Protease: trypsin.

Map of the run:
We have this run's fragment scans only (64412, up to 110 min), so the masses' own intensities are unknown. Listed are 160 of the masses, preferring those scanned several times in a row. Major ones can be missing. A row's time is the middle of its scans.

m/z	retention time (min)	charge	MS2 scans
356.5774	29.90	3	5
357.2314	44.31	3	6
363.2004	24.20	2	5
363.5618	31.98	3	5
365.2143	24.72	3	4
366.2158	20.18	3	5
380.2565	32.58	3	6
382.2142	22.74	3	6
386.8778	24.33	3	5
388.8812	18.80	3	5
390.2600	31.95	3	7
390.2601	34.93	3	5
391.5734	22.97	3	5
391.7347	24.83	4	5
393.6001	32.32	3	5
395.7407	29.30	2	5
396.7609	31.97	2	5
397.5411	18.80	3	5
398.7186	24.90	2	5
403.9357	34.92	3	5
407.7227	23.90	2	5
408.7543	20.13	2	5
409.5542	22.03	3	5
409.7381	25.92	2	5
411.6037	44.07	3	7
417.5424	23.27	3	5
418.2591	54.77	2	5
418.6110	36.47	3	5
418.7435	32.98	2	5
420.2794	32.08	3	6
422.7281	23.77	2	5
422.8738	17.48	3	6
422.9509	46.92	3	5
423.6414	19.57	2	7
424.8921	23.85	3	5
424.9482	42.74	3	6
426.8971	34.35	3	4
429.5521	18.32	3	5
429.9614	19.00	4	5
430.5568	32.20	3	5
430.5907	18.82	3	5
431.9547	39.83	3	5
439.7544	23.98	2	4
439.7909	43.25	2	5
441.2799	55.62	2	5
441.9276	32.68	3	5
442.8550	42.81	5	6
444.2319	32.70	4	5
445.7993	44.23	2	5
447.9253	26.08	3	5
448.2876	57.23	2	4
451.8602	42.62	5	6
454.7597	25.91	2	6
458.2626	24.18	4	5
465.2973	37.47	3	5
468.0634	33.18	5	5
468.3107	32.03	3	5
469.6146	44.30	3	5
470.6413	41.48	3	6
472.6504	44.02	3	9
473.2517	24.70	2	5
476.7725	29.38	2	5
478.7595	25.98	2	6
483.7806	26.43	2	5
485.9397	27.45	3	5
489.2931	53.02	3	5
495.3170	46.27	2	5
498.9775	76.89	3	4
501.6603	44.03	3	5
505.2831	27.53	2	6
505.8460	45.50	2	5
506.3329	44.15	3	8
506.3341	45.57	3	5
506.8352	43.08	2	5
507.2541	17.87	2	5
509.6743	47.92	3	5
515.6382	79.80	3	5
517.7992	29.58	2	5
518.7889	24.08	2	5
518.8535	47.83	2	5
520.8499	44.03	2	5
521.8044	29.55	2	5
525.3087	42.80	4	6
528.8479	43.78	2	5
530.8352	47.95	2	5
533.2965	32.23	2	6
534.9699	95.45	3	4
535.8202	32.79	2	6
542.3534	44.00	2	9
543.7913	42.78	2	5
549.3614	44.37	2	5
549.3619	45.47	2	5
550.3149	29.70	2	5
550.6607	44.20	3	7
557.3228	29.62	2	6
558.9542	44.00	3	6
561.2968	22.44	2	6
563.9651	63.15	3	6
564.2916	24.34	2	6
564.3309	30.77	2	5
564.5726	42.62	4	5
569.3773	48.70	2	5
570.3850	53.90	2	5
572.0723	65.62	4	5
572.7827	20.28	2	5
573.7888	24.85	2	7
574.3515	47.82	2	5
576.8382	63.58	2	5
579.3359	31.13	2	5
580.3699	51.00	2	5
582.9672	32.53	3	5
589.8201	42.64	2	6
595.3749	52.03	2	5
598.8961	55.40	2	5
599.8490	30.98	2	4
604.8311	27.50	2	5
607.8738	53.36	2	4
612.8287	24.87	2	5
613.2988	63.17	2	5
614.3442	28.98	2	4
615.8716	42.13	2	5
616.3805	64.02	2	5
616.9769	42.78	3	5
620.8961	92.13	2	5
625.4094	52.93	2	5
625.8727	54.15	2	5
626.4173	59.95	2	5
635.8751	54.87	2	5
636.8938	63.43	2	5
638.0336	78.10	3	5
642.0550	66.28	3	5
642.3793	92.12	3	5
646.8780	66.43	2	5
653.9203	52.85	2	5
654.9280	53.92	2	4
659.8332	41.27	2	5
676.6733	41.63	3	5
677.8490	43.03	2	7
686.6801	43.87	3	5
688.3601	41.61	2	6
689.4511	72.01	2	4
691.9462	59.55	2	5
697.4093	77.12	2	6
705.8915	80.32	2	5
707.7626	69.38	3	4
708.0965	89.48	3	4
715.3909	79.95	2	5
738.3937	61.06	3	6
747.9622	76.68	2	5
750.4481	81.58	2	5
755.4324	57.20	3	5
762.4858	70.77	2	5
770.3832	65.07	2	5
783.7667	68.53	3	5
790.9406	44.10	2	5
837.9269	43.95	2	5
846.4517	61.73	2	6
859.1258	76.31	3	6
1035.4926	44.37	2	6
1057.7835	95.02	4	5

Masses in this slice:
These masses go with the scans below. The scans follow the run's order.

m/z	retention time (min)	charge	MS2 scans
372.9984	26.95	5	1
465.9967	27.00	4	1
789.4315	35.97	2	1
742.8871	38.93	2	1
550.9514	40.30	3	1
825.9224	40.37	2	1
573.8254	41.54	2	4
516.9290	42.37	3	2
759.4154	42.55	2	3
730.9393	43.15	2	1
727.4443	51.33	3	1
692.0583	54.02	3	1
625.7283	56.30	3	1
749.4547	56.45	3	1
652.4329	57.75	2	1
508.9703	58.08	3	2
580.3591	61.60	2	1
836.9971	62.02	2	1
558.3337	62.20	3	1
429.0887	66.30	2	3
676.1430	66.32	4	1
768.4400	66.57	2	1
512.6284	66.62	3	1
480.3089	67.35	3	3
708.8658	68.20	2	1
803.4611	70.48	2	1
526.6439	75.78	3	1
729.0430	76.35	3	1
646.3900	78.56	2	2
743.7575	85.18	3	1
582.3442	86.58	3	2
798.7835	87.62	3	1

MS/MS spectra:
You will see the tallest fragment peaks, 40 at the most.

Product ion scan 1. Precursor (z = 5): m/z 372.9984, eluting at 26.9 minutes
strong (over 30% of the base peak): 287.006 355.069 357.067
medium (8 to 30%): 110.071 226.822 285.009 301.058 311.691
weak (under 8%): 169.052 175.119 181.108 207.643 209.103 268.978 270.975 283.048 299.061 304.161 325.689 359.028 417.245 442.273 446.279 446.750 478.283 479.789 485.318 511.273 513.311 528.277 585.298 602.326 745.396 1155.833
Peak labels: H immonium at 110.071; y1 at 175.119; y2 at 304.161; b3++ at 325.689; y3 at 417.245; b1 at 442.273; b5++ at 446.750; a2 at 485.318; b6++ at 511.273; b2 at 513.311; y4-NH3 at 528.277; y5-NH3 at 585.298; y5 at 602.326
Possible sequences:
  (tmtpro)-HAHLEETHGQIER: 90%

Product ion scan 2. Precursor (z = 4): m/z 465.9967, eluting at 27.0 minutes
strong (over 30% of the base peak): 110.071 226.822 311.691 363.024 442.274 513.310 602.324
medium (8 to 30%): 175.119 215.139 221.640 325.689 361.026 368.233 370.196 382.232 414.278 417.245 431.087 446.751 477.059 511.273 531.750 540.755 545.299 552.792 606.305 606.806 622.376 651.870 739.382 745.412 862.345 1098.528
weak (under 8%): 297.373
Same neutral mass as scan 1, in a different charge state and at about the same time. Shared peaks include that scan's b1, b2, b3++, b5++, b6++, y1, y3 and y5.
Peak labels: H immonium at 110.071; y1 at 175.119; b1++ at 221.640; b3++ at 325.689; y6++ at 370.196; b4++ at 382.232; a1 at 414.278; y3 at 417.245; b1 at 442.274; b5++ at 446.751; b6++ at 511.273; b2 at 513.310; y9-H2O++ at 540.755; y4 at 545.299; b7-H2O++ at 552.792; y5 at 602.324; y10++ at 606.305; y10++ M+1 at 606.806; a3 at 622.376; y6 at 739.382; y9 at 1098.528
Possible sequences:
  (tmtpro)-HAHLEETHGQIER: 99%

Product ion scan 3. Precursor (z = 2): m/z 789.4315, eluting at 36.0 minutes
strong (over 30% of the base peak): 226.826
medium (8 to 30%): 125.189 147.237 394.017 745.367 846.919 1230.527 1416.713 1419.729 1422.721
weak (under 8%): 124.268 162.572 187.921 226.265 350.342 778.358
Peak labels: -
Possible sequences: no peptide assigned

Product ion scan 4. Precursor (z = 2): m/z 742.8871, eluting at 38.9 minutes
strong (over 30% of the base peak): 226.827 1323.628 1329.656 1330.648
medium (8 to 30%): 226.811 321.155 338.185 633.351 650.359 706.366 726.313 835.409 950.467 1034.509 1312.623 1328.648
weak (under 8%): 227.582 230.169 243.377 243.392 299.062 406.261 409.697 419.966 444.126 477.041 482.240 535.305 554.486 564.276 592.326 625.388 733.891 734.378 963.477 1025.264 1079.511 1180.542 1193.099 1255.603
Peak labels: y2-NH3 at 321.155; y2 at 338.185; b1 at 406.261; b2 at 535.305; b3 at 592.326; y5 at 650.359; b4 at 706.366; precursor-H2O++ at 733.891; precursor-NH3++ at 734.378; b5 at 835.409; y8 at 950.467; b6 at 963.477; b7 at 1034.509; y9 at 1079.511
Possible sequences:
  (tmtpro)-TEGNEQAIYR: 99%

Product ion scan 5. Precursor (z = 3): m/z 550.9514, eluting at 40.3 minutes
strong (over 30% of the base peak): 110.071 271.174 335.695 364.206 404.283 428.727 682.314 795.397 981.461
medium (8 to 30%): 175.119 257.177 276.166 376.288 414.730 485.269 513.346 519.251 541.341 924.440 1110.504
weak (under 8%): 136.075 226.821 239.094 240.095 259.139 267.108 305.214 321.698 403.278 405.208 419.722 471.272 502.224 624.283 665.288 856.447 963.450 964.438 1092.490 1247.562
Peak labels: H immonium at 110.071; Y immonium at 136.075; y1 at 175.119; y2-NH3 at 259.139; int. HE at 267.108; b2++ at 271.174; y2 at 276.166; whole tag at 305.214; b3++ at 335.695; b4++ at 364.206; a1 at 376.288; b1 at 404.283; y3 at 405.208; b5-H2O++ at 419.722; b5++ at 428.727; b6++ at 485.269; y4-NH3 at 502.224; a2 at 513.346; y4 at 519.251; b2 at 541.341; y10++ at 624.283; y5-NH3 at 665.288; y5 at 682.314; y6 at 795.397; b5 at 856.447; y7 at 924.440; y8-H2O at 963.450; y8-NH3 at 964.438; y8 at 981.461; y9-H2O at 1092.490; y9 at 1110.504; y10 at 1247.562
Possible sequences:
  (tmtpro)-VHEGELYNETR: 99%

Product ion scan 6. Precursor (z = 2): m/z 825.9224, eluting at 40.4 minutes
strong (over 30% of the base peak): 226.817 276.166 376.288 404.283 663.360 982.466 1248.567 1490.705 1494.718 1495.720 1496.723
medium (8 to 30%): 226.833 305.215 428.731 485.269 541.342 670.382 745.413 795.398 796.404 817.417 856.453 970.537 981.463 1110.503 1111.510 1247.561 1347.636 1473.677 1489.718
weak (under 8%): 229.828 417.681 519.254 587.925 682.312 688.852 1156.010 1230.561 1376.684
Same neutral mass as scan 5, in a different charge state and at about the same time. The peaks in common include scan 5's b6++, y2, y4, y5, y6, y8, y9 and y10.
Peak labels: y2 at 276.166; whole tag at 305.215; a1 at 376.288; b1 at 404.283; b5++ at 428.731; b6++ at 485.269; y4 at 519.254; b2 at 541.342; b3 at 670.382; y5 at 682.312; y6 at 795.398; precursor-NH3++ at 817.417; b5 at 856.453; y8 at 981.463; y9 at 1110.503; y10 at 1247.561
Possible sequences:
  (tmtpro)-VHEGELYNETR: 99%

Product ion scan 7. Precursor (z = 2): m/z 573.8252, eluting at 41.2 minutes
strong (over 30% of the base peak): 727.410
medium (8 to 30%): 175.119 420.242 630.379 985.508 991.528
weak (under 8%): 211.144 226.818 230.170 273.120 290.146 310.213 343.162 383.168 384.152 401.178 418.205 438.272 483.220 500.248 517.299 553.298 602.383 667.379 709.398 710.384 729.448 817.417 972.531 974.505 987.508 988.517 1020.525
Peak labels: y1 at 175.119; int. PI at 211.144; y2-NH3 at 273.120; y2 at 290.146; int. PIV at 310.213; int. VQD at 343.162; y3-NH3 at 401.178; y3 at 418.205; b1 at 420.242; int. PIVQ at 438.272; y4-NH3 at 500.248; b2 at 517.299; int. PIVQD at 553.298; a3 at 602.383; b3 at 630.379; y6-H2O at 709.398; y6-NH3 at 710.384; y6 at 727.410; b4 at 729.448; b6 at 972.531
Possible sequences:
  (tmtpro)-DPIVQDR: 99%

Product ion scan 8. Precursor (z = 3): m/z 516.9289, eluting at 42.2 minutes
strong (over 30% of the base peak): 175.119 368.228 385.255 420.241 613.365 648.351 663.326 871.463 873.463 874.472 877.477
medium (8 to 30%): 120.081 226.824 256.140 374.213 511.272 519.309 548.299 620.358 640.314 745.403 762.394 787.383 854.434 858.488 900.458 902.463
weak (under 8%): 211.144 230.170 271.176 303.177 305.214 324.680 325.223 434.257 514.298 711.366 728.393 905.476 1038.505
Peak labels: F immonium at 120.081; y1 at 175.119; y5++ at 256.140; y3 at 303.177; whole tag at 305.214; y4 at 374.213; b1 at 434.257; y5 at 511.272; b2 at 548.299; y6 at 640.314; b3 at 663.326; b4 at 762.394; y7 at 787.383; b6 at 1038.505
Possible sequences:
  (tmtpro)-ENDVFEHAGAR: 99%

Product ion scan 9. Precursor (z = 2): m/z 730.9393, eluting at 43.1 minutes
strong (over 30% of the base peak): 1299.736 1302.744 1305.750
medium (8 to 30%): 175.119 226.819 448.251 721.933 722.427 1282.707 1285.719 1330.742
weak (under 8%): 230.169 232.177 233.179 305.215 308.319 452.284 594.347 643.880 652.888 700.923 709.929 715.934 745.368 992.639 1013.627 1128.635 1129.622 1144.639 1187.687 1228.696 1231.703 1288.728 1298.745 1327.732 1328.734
Peak labels: y1 at 175.119; whole tag at 305.215; y4 at 448.251; b1 at 452.284; b5++ at 594.347; b6++ at 643.880; precursor-H2O++ at 721.933; precursor-NH3++ at 722.427; b3 at 1013.627; b5 at 1187.687
Possible sequences:
  (tmtpro)-FK(tmtpro)ESSVR: 85%
  another sequence or form: 15%

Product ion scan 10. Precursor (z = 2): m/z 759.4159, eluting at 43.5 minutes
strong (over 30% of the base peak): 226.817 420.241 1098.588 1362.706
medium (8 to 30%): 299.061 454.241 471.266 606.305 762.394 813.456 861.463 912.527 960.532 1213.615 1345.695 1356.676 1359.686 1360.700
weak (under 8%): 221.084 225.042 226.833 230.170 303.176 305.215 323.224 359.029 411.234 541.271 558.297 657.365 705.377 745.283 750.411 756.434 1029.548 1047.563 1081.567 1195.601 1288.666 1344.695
Peak labels: y2 at 303.176; whole tag at 305.215; b1 at 420.241; y4-NH3 at 454.241; y4 at 471.266; y5-NH3 at 541.271; y5 at 558.297; b3 at 606.305; y6 at 657.365; b4 at 705.377; precursor-H2O++ at 750.411; y7 at 756.434; b5 at 762.394; y8 at 813.456; b6 at 861.463; y9 at 912.527; b7 at 960.532; b8-H2O at 1029.548; b8 at 1047.563; y11-NH3 at 1081.567; y11 at 1098.588
Possible sequences:
  (tmtpro)-N(deam)GEVGVVSPAQR: 99%

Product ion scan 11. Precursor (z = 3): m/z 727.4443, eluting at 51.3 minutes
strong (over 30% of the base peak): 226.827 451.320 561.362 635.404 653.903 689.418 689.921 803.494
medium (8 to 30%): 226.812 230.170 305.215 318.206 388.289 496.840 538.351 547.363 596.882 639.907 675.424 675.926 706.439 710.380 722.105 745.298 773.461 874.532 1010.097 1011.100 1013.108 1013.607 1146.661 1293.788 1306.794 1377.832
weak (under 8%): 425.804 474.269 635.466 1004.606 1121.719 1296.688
Peak labels: whole tag at 305.215; y3++ at 318.206; b2++ at 425.804; y1 at 451.320; b4++ at 496.840; y2 at 538.351; b5++ at 561.362; b6++ at 596.882; y3 at 635.404; b7++ at 653.903; b8++ at 689.418; b8++ M+1 at 689.921; y4 at 706.439; b10++ at 773.461; y5 at 803.494; y6 at 874.532; b5 at 1121.719; b7 at 1306.794; b8 at 1377.832
Possible sequences:
  (tmtpro)-LK(tmtpro)AAEANAPAPSK(tmtpro): 99%

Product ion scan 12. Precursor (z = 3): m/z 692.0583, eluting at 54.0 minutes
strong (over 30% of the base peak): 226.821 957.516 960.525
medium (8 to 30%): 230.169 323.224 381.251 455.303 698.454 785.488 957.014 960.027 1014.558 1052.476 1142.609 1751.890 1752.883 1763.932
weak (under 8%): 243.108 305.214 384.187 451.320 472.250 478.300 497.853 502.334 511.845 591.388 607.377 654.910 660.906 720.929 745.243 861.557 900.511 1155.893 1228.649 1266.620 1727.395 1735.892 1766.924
Peak labels: whole tag at 305.214; y3-NH3 at 384.187; b3++ at 455.303; y4 at 472.250; b4++ at 511.845; b8++ at 654.910; y10 at 1052.476; y12 at 1266.620
Possible sequences:
  (tmtpro)-K(tmtpro)ATIAGTGMYAPER: 90%

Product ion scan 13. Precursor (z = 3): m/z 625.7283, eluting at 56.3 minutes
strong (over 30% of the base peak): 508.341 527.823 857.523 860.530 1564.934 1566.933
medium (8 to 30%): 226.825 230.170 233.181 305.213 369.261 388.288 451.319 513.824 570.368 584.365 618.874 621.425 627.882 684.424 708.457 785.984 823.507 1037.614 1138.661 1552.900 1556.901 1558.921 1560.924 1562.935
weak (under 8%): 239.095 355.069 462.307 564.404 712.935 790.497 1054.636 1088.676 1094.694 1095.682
Peak labels: whole tag at 305.213; b1++ at 369.261; y1 at 451.319; y2 at 508.341; b4++ at 527.823; b5++ at 584.365; b6-H2O++ at 618.874; y3 at 621.425; b6++ at 627.882; b7++ at 684.424; y4 at 708.457; b8++ at 712.935; y7 at 1037.614; b4 at 1054.636; y8 at 1138.661
Possible sequences:
  (tmtpro)-K(tmtpro)TSELSLGK(tmtpro): 99%

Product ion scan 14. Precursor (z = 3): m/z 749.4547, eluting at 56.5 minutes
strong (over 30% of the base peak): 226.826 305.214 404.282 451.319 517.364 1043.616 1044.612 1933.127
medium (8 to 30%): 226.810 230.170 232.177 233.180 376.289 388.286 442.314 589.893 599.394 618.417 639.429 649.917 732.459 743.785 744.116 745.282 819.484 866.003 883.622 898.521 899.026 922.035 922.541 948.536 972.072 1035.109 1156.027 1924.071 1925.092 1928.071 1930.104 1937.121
Peak labels: whole tag at 305.214; a1 at 376.289; b1 at 404.282; y2++ at 442.314; y1 at 451.319; b2 at 517.364; y5++ at 599.394; b3 at 618.417; y6++ at 649.917; b4 at 732.459; precursor-NH3+++ at 743.785; precursor-NH3+++ M+1 at 744.116; b5 at 819.484; y2 at 883.622; b11++ at 898.521; b11++ M+1 at 899.026; y11++ at 922.035; y11++ M+1 at 922.541; b6 at 948.536
Possible sequences:
  (tmtpro)-VLTNSETNSIK(tmtpro)K(tmtpro): 99%

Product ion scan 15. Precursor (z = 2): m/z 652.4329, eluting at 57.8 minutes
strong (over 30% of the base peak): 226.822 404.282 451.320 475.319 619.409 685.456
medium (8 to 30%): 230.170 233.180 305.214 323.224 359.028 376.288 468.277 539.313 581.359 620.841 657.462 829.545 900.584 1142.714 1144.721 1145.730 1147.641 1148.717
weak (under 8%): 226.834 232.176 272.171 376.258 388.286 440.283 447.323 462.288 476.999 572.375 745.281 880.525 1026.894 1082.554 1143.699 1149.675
Peak labels: whole tag at 305.214; a1 at 376.288; b1 at 404.282; a2 at 447.323; y1 at 451.320; b2 at 475.319; b3 at 572.375; y3 at 619.409; a4 at 657.462; b4 at 685.456; y5 at 829.545; y6 at 900.584
Possible sequences:
  (tmtpro)-VAPIPAK(tmtpro): 90%

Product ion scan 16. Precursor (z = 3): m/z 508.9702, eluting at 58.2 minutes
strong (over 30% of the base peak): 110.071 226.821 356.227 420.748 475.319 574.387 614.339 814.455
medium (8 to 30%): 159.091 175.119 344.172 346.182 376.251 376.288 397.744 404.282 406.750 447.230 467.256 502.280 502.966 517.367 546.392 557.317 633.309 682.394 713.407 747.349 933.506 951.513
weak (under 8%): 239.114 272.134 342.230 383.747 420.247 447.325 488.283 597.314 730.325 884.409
Peak labels: H immonium at 110.071; W immonium at 159.091; y1 at 175.119; int. HT at 239.114; y2-NH3 at 344.172; b4++ at 356.227; b1 at 376.251; b5-H2O++ at 397.744; b5++ at 406.750; a2 at 447.325; y8-H2O++ at 467.256; b2 at 475.319; precursor-H2O+++ at 502.966; a3 at 546.392; y4 at 557.317; b3 at 574.387; y5-NH3 at 597.314; y5 at 614.339; y6 at 713.407; y7 at 814.455; y8-H2O at 933.506; y8 at 951.513
Possible sequences:
  (tmtpro)-AVVHTVGPVWR: 99%
Probable co-eluting peptide: (tmtpro)-VIGHEYFHNWTGNR, 4+, precursor 509.26. Ions: y3 at 346.182; y4 at 447.230; b2 at 517.367; y5 at 633.309; y6 at 747.349; y7 at 884.409

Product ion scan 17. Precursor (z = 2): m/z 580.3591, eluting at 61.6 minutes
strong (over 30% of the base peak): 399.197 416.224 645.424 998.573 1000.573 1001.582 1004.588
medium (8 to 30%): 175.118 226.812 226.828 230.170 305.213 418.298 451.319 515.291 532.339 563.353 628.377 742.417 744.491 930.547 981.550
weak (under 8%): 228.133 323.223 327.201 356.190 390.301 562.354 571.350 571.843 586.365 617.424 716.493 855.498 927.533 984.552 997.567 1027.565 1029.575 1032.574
Peak labels: y1 at 175.118; whole tag at 305.213; int. NLV at 327.201; a1 at 390.301; y4-NH3 at 399.197; y4 at 416.224; b1 at 418.298; y5 at 515.291; b2 at 532.339; precursor-H2O++ at 571.350; precursor-NH3++ at 571.843; a3 at 617.424; y6 at 628.377; b3 at 645.424; a4 at 716.493; y7 at 742.417; b4 at 744.491
Possible sequences:
  (tmtpro)-LNLVPGSR: 99%

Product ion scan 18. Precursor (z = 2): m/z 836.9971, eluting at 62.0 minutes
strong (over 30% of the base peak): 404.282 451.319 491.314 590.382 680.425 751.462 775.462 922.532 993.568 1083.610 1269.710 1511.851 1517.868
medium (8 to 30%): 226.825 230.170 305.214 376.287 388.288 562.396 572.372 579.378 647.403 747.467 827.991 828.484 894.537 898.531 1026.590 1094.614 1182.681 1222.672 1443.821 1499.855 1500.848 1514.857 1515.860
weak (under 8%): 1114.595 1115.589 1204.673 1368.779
Peak labels: whole tag at 305.214; a1 at 376.287; b1 at 404.282; y1 at 451.319; b2 at 491.314; b3-H2O at 572.372; y2 at 579.378; b3 at 590.382; b4 at 647.403; y3 at 680.425; a5 at 747.467; y4 at 751.462; b5 at 775.462; precursor-H2O++ at 827.991; precursor-NH3++ at 828.484; a6 at 894.537; y5 at 898.531; b6 at 922.532; b7 at 993.568; y6 at 1026.590; y7 at 1083.610; b8 at 1094.614; y8 at 1182.681; b9-H2O at 1204.673; b9 at 1222.672; y9 at 1269.710
Possible sequences:
  (tmtpro)-VSVGQFATQK(tmtpro): 99%

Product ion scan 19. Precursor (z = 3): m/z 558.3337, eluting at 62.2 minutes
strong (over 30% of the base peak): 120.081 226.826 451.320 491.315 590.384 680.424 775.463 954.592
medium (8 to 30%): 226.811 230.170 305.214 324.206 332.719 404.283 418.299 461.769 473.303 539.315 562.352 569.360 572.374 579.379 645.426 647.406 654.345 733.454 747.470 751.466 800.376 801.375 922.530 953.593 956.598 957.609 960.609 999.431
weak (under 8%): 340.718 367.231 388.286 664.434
Same neutral mass as scan 18, at another charge and at about the same time. The peaks in common include that scan's b3, b4, b5, b6, y1, y2, y3 and y4.
Peak labels: F immonium at 120.081; whole tag at 305.214; y3++ at 340.718; y4-H2O++ at 367.231; b1 at 404.283; y1 at 451.320; b2-H2O at 473.303; b2 at 491.315; y2-NH3 at 562.352; b3-H2O at 572.374; y2 at 579.379; b3 at 590.384; b4 at 647.406; y3 at 680.424; y4-H2O at 733.454; a5 at 747.470; y4 at 751.466; b5 at 775.463; b6 at 922.530
Possible sequences:
  (tmtpro)-VSVGQFATQK(tmtpro): 99%

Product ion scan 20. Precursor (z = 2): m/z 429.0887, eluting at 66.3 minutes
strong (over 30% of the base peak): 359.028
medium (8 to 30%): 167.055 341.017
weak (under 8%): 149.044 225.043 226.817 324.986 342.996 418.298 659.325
Peak labels: -
Possible sequences: unassigned

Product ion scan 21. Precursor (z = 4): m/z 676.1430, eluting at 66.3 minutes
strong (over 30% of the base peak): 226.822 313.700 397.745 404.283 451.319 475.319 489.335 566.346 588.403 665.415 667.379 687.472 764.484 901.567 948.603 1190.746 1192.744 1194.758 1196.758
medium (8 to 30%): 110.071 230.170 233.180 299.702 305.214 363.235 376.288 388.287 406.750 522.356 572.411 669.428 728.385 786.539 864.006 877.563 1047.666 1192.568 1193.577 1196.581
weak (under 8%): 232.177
Peak labels: H immonium at 110.071; whole tag at 305.214; b3++ at 313.700; b4++ at 363.235; b5-H2O++ at 397.745; b5++ at 406.750; y1 at 451.319; b2 at 489.335; y2 at 522.356; y3 at 669.428; y10++ at 864.006
Possible sequences:
  (tmtpro)-ALHVSYPNK(tmtpro)ADVEFAK(tmtpro): 99%

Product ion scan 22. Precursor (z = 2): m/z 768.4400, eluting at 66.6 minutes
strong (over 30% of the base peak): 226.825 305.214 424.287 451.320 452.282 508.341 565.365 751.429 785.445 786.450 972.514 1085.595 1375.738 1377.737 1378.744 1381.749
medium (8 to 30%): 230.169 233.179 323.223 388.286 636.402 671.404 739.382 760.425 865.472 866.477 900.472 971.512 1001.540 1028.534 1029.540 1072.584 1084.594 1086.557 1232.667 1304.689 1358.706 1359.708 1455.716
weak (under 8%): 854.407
Peak labels: whole tag at 305.214; a1 at 424.287; y1 at 451.320; b1 at 452.282; y2 at 508.341; b2 at 565.365; b3 at 636.402; y3 at 671.404; b4 at 751.429; y4 at 785.445; b5 at 865.472; y5 at 900.472; y6 at 971.512; b6 at 1028.534; y7 at 1084.594
Possible sequences:
  (tmtpro)-FLADNYGK(tmtpro): 99%

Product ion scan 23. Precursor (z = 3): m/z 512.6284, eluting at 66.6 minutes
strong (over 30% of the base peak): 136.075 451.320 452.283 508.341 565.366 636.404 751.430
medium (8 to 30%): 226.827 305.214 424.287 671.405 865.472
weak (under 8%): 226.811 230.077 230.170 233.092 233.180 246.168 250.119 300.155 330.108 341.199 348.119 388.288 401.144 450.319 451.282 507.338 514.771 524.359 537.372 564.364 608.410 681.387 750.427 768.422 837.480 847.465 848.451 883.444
The same neutral mass as scan 22, at another charge and at about the same time. Recurring here: scan 22's b1, b2, b3, b4, b5, y1, y2 and y3.
Peak labels: Y immonium at 136.075; int. DN at 230.077; int. LAD at 300.155; whole tag at 305.214; a1 at 424.287; y1 at 451.320; b1 at 452.283; y2 at 508.341; a2 at 537.372; b2 at 565.366; a3 at 608.410; b3 at 636.404; y3 at 671.405; b4 at 751.430; y4-NH3 at 768.422; a5 at 837.480; b5-H2O at 847.465; b5-NH3 at 848.451; b5 at 865.472; y5-NH3 at 883.444
Possible sequences:
  (tmtpro)-FLADNYGK(tmtpro): 99%

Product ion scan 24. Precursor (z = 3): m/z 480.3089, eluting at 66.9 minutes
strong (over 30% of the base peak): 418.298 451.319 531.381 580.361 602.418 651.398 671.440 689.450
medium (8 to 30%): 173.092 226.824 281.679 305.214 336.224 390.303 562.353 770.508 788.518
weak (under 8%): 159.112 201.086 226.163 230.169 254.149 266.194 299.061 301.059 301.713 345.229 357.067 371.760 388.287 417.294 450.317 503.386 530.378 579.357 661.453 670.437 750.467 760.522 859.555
Peak labels: int. AE-CO at 173.092; int. AE at 201.086; y1++ at 226.163; y2-H2O++ at 281.679; whole tag at 305.214; a1 at 390.303; b1 at 418.298; y1 at 451.319; a2 at 503.386; b2 at 531.381; y2-H2O at 562.353; y2 at 580.361; b3 at 602.418; y3 at 651.398; a4 at 661.453; b4-H2O at 671.440; b4 at 689.450; y4 at 750.467; a5 at 760.522; b5-H2O at 770.508; b5 at 788.518; b6 at 859.555
Possible sequences:
  (tmtpro)-IIASVAEK(tmtpro): 99%

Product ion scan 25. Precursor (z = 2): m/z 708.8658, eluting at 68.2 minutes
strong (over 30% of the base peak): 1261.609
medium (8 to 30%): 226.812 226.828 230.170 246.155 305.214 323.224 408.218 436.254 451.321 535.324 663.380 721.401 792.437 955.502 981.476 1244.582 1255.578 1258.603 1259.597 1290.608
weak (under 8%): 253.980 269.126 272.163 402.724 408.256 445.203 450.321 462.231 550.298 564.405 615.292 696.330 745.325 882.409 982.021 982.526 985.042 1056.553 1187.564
Peak labels: whole tag at 305.214; a1 at 408.256; b1 at 436.254; y4-NH3 at 445.203; y4 at 462.231; b2 at 535.324; y6 at 696.330; b3 at 721.401; b4 at 792.437; y7 at 882.409; b5 at 955.502; y8 at 981.476; b6 at 1056.553
Possible sequences:
  (tmtpro)-MVWAYTGER: 99%

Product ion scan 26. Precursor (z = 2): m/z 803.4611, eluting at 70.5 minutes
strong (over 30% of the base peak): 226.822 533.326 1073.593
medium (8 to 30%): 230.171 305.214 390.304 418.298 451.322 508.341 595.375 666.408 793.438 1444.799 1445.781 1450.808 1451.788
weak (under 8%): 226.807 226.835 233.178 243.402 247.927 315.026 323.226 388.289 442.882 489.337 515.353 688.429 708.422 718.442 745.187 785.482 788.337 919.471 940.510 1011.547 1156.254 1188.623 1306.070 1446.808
Peak labels: whole tag at 305.214; a1 at 390.304; b1 at 418.298; y1 at 451.322; y2 at 508.341; b2 at 533.326; y3 at 595.375; y4 at 666.408; b4 at 793.438; b5 at 940.510; b6 at 1011.547; y7 at 1073.593; y8 at 1188.623
Possible sequences:
  (tmtpro)-LDPYFASGK(tmtpro): 99%

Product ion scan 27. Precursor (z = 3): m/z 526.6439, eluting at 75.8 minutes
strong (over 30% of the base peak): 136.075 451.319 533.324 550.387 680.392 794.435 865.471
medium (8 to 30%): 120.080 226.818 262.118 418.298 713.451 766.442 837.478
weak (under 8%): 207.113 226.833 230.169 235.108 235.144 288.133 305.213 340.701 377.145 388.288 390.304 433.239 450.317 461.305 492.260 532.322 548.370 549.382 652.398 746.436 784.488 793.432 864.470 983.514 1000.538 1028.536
Peak labels: F immonium at 120.080; Y immonium at 136.075; int. AY-CO at 207.113; int. AY at 235.108; int. FN at 262.118; whole tag at 305.213; int. DFN at 377.145; a1 at 390.304; b1 at 418.298; y1 at 451.319; b2 at 533.324; y2 at 550.387; a3 at 652.398; b3 at 680.392; y3 at 713.451; a4 at 766.442; y4 at 784.488; b4 at 794.435; a5 at 837.478; b5 at 865.471; a6 at 1000.538; b6 at 1028.536
Possible sequences:
  (tmtpro)-IDFNAYVK(tmtpro): 99%

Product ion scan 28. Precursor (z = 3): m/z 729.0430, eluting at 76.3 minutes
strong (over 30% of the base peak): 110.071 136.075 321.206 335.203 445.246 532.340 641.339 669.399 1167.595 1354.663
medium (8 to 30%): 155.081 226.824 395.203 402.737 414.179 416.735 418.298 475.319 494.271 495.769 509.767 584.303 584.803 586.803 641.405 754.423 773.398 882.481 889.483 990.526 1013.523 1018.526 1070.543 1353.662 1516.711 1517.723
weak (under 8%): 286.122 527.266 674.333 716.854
Peak labels: H immonium at 110.071; Y immonium at 136.075; int. PG at 155.081; int. PGM at 286.122; b4++ at 335.203; y3 at 395.203; int. PGMQ at 414.179; b5++ at 416.735; b1 at 418.298; b6++ at 445.246; b2 at 475.319; y4 at 494.271; b7++ at 509.767; y9-NH3++ at 527.266; b3 at 532.340; y10++ at 584.303; y10++ M+1 at 584.803; b9++ at 586.803; y5 at 641.339; a4 at 641.405; b4 at 669.399; int. PGMQLF at 674.333; y6 at 754.423; y7 at 882.481; b6 at 889.483; a7 at 990.526; y8 at 1013.523; b7 at 1018.526; y9 at 1070.543; y10 at 1167.595; y12 at 1353.662; y12 M+1 at 1354.663; y13 at 1516.711; y13 M+1 at 1517.723
Possible sequences:
  (tmtpro)-LGGHYGEPGMQLFVYGR: 99%

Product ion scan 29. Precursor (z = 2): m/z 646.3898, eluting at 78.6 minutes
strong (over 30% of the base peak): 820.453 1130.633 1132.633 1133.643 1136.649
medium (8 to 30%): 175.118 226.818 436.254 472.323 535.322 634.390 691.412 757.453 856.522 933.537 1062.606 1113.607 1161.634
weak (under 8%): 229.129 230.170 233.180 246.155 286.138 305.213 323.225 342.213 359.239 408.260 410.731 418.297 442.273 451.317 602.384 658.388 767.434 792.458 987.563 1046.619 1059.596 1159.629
Peak labels: y1 at 175.118; y2-NH3 at 229.129; y2 at 246.155; int. VGE at 286.138; whole tag at 305.213; y3-NH3 at 342.213; y3 at 359.239; a1 at 408.260; b1 at 436.254; y4 at 472.323; b2 at 535.322; b3 at 634.390; y6 at 658.388; b4 at 691.412; y7 at 757.453; a5 at 792.458; b5 at 820.453; y8 at 856.522; b6 at 933.537; b7 at 1046.619
Possible sequences:
  (tmtpro)-MVVGELLAR: 99%

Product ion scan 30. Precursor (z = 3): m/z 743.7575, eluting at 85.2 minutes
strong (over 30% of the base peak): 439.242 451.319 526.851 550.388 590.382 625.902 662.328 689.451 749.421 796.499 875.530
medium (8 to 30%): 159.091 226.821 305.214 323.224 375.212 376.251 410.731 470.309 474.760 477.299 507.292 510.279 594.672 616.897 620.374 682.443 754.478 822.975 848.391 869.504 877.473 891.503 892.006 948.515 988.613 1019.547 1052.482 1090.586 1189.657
Peak labels: W immonium at 159.091; whole tag at 305.214; b1 at 376.251; y1 at 451.319; b2 at 477.299; y2 at 550.388; b3 at 590.382; b4 at 689.451; y4 at 754.478; y5 at 869.504; b5 at 875.530; b6 at 988.613
Possible sequences:
  (tmtpro)-ATLVWIQNEDGFVK(tmtpro) via the M+1 peak: 99%

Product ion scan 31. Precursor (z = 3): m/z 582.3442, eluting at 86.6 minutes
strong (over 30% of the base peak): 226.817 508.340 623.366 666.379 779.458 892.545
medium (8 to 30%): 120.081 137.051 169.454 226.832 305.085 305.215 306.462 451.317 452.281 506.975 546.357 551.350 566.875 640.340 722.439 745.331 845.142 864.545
Peak labels: F immonium at 120.081; whole tag at 305.215; y1 at 451.317; b1 at 452.281; y2 at 508.340; b2 at 551.350; y3 at 623.366; b3 at 666.379; y4 at 722.439; b4 at 779.458; a5 at 864.545; b5 at 892.545
Possible sequences:
  (tmtpro)-FVN(deam)ILMVDGK(tmtpro): 99%

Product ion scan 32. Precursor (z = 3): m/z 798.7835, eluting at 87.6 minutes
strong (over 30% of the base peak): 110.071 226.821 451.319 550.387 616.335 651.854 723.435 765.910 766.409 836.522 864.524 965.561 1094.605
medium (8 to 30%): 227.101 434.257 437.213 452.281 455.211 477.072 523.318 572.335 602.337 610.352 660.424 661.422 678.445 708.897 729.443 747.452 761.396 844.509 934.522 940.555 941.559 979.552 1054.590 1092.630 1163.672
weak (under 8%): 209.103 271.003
Peak labels: H immonium at 110.071; int. HA at 209.103; int. HALD at 437.213; y1 at 451.319; b1 at 452.281; b2 at 523.318; y2 at 550.387; b3 at 610.352; b8++ at 616.335; b9++ at 651.854; y3-NH3 at 661.422; y3 at 678.445; b4 at 723.435; b11++ at 765.910; b11++ M+1 at 766.409; b5 at 836.522; y4 at 864.524; b6 at 965.561; y5 at 979.552; y6 at 1092.630; b7 at 1094.605; y7 at 1163.672
Possible sequences:
  (tmtpro)-FASLIEEHALDWQVK(tmtpro): 99%

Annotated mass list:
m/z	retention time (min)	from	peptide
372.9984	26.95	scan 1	(tmtpro)-HAHLEETHGQIER
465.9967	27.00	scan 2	(tmtpro)-HAHLEETHGQIER
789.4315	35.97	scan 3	unlabelled
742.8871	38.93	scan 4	(tmtpro)-TEGNEQAIYR
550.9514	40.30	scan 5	(tmtpro)-VHEGELYNETR
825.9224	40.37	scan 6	(tmtpro)-VHEGELYNETR
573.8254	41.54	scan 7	(tmtpro)-DPIVQDR
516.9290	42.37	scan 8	(tmtpro)-ENDVFEHAGAR
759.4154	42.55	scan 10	(tmtpro)-N(deam)GEVGVVSPAQR
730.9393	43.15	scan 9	(tmtpro)-FK(tmtpro)ESSVR
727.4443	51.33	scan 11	(tmtpro)-LK(tmtpro)AAEANAPAPSK(tmtpro)
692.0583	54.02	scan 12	(tmtpro)-K(tmtpro)ATIAGTGMYAPER
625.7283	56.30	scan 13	(tmtpro)-K(tmtpro)TSELSLGK(tmtpro)
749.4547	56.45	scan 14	(tmtpro)-VLTNSETNSIK(tmtpro)K(tmtpro)
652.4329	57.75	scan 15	(tmtpro)-VAPIPAK(tmtpro)
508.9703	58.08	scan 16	(tmtpro)-AVVHTVGPVWR
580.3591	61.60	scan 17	(tmtpro)-LNLVPGSR
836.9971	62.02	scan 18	(tmtpro)-VSVGQFATQK(tmtpro)
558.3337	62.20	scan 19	(tmtpro)-VSVGQFATQK(tmtpro)
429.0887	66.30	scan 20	unlabelled
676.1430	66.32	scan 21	(tmtpro)-ALHVSYPNK(tmtpro)ADVEFAK(tmtpro)
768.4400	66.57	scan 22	(tmtpro)-FLADNYGK(tmtpro)
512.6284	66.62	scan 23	(tmtpro)-FLADNYGK(tmtpro)
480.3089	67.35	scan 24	(tmtpro)-IIASVAEK(tmtpro)
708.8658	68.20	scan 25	(tmtpro)-MVWAYTGER
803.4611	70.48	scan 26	(tmtpro)-LDPYFASGK(tmtpro)
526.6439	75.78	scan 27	(tmtpro)-IDFNAYVK(tmtpro)
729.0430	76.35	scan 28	(tmtpro)-LGGHYGEPGMQLFVYGR
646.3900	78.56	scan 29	(tmtpro)-MVVGELLAR
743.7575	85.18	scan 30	(tmtpro)-ATLVWIQNEDGFVK(tmtpro) via the M+1 peak
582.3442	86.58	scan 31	(tmtpro)-FVN(deam)ILMVDGK(tmtpro)
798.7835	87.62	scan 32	(tmtpro)-FASLIEEHALDWQVK(tmtpro)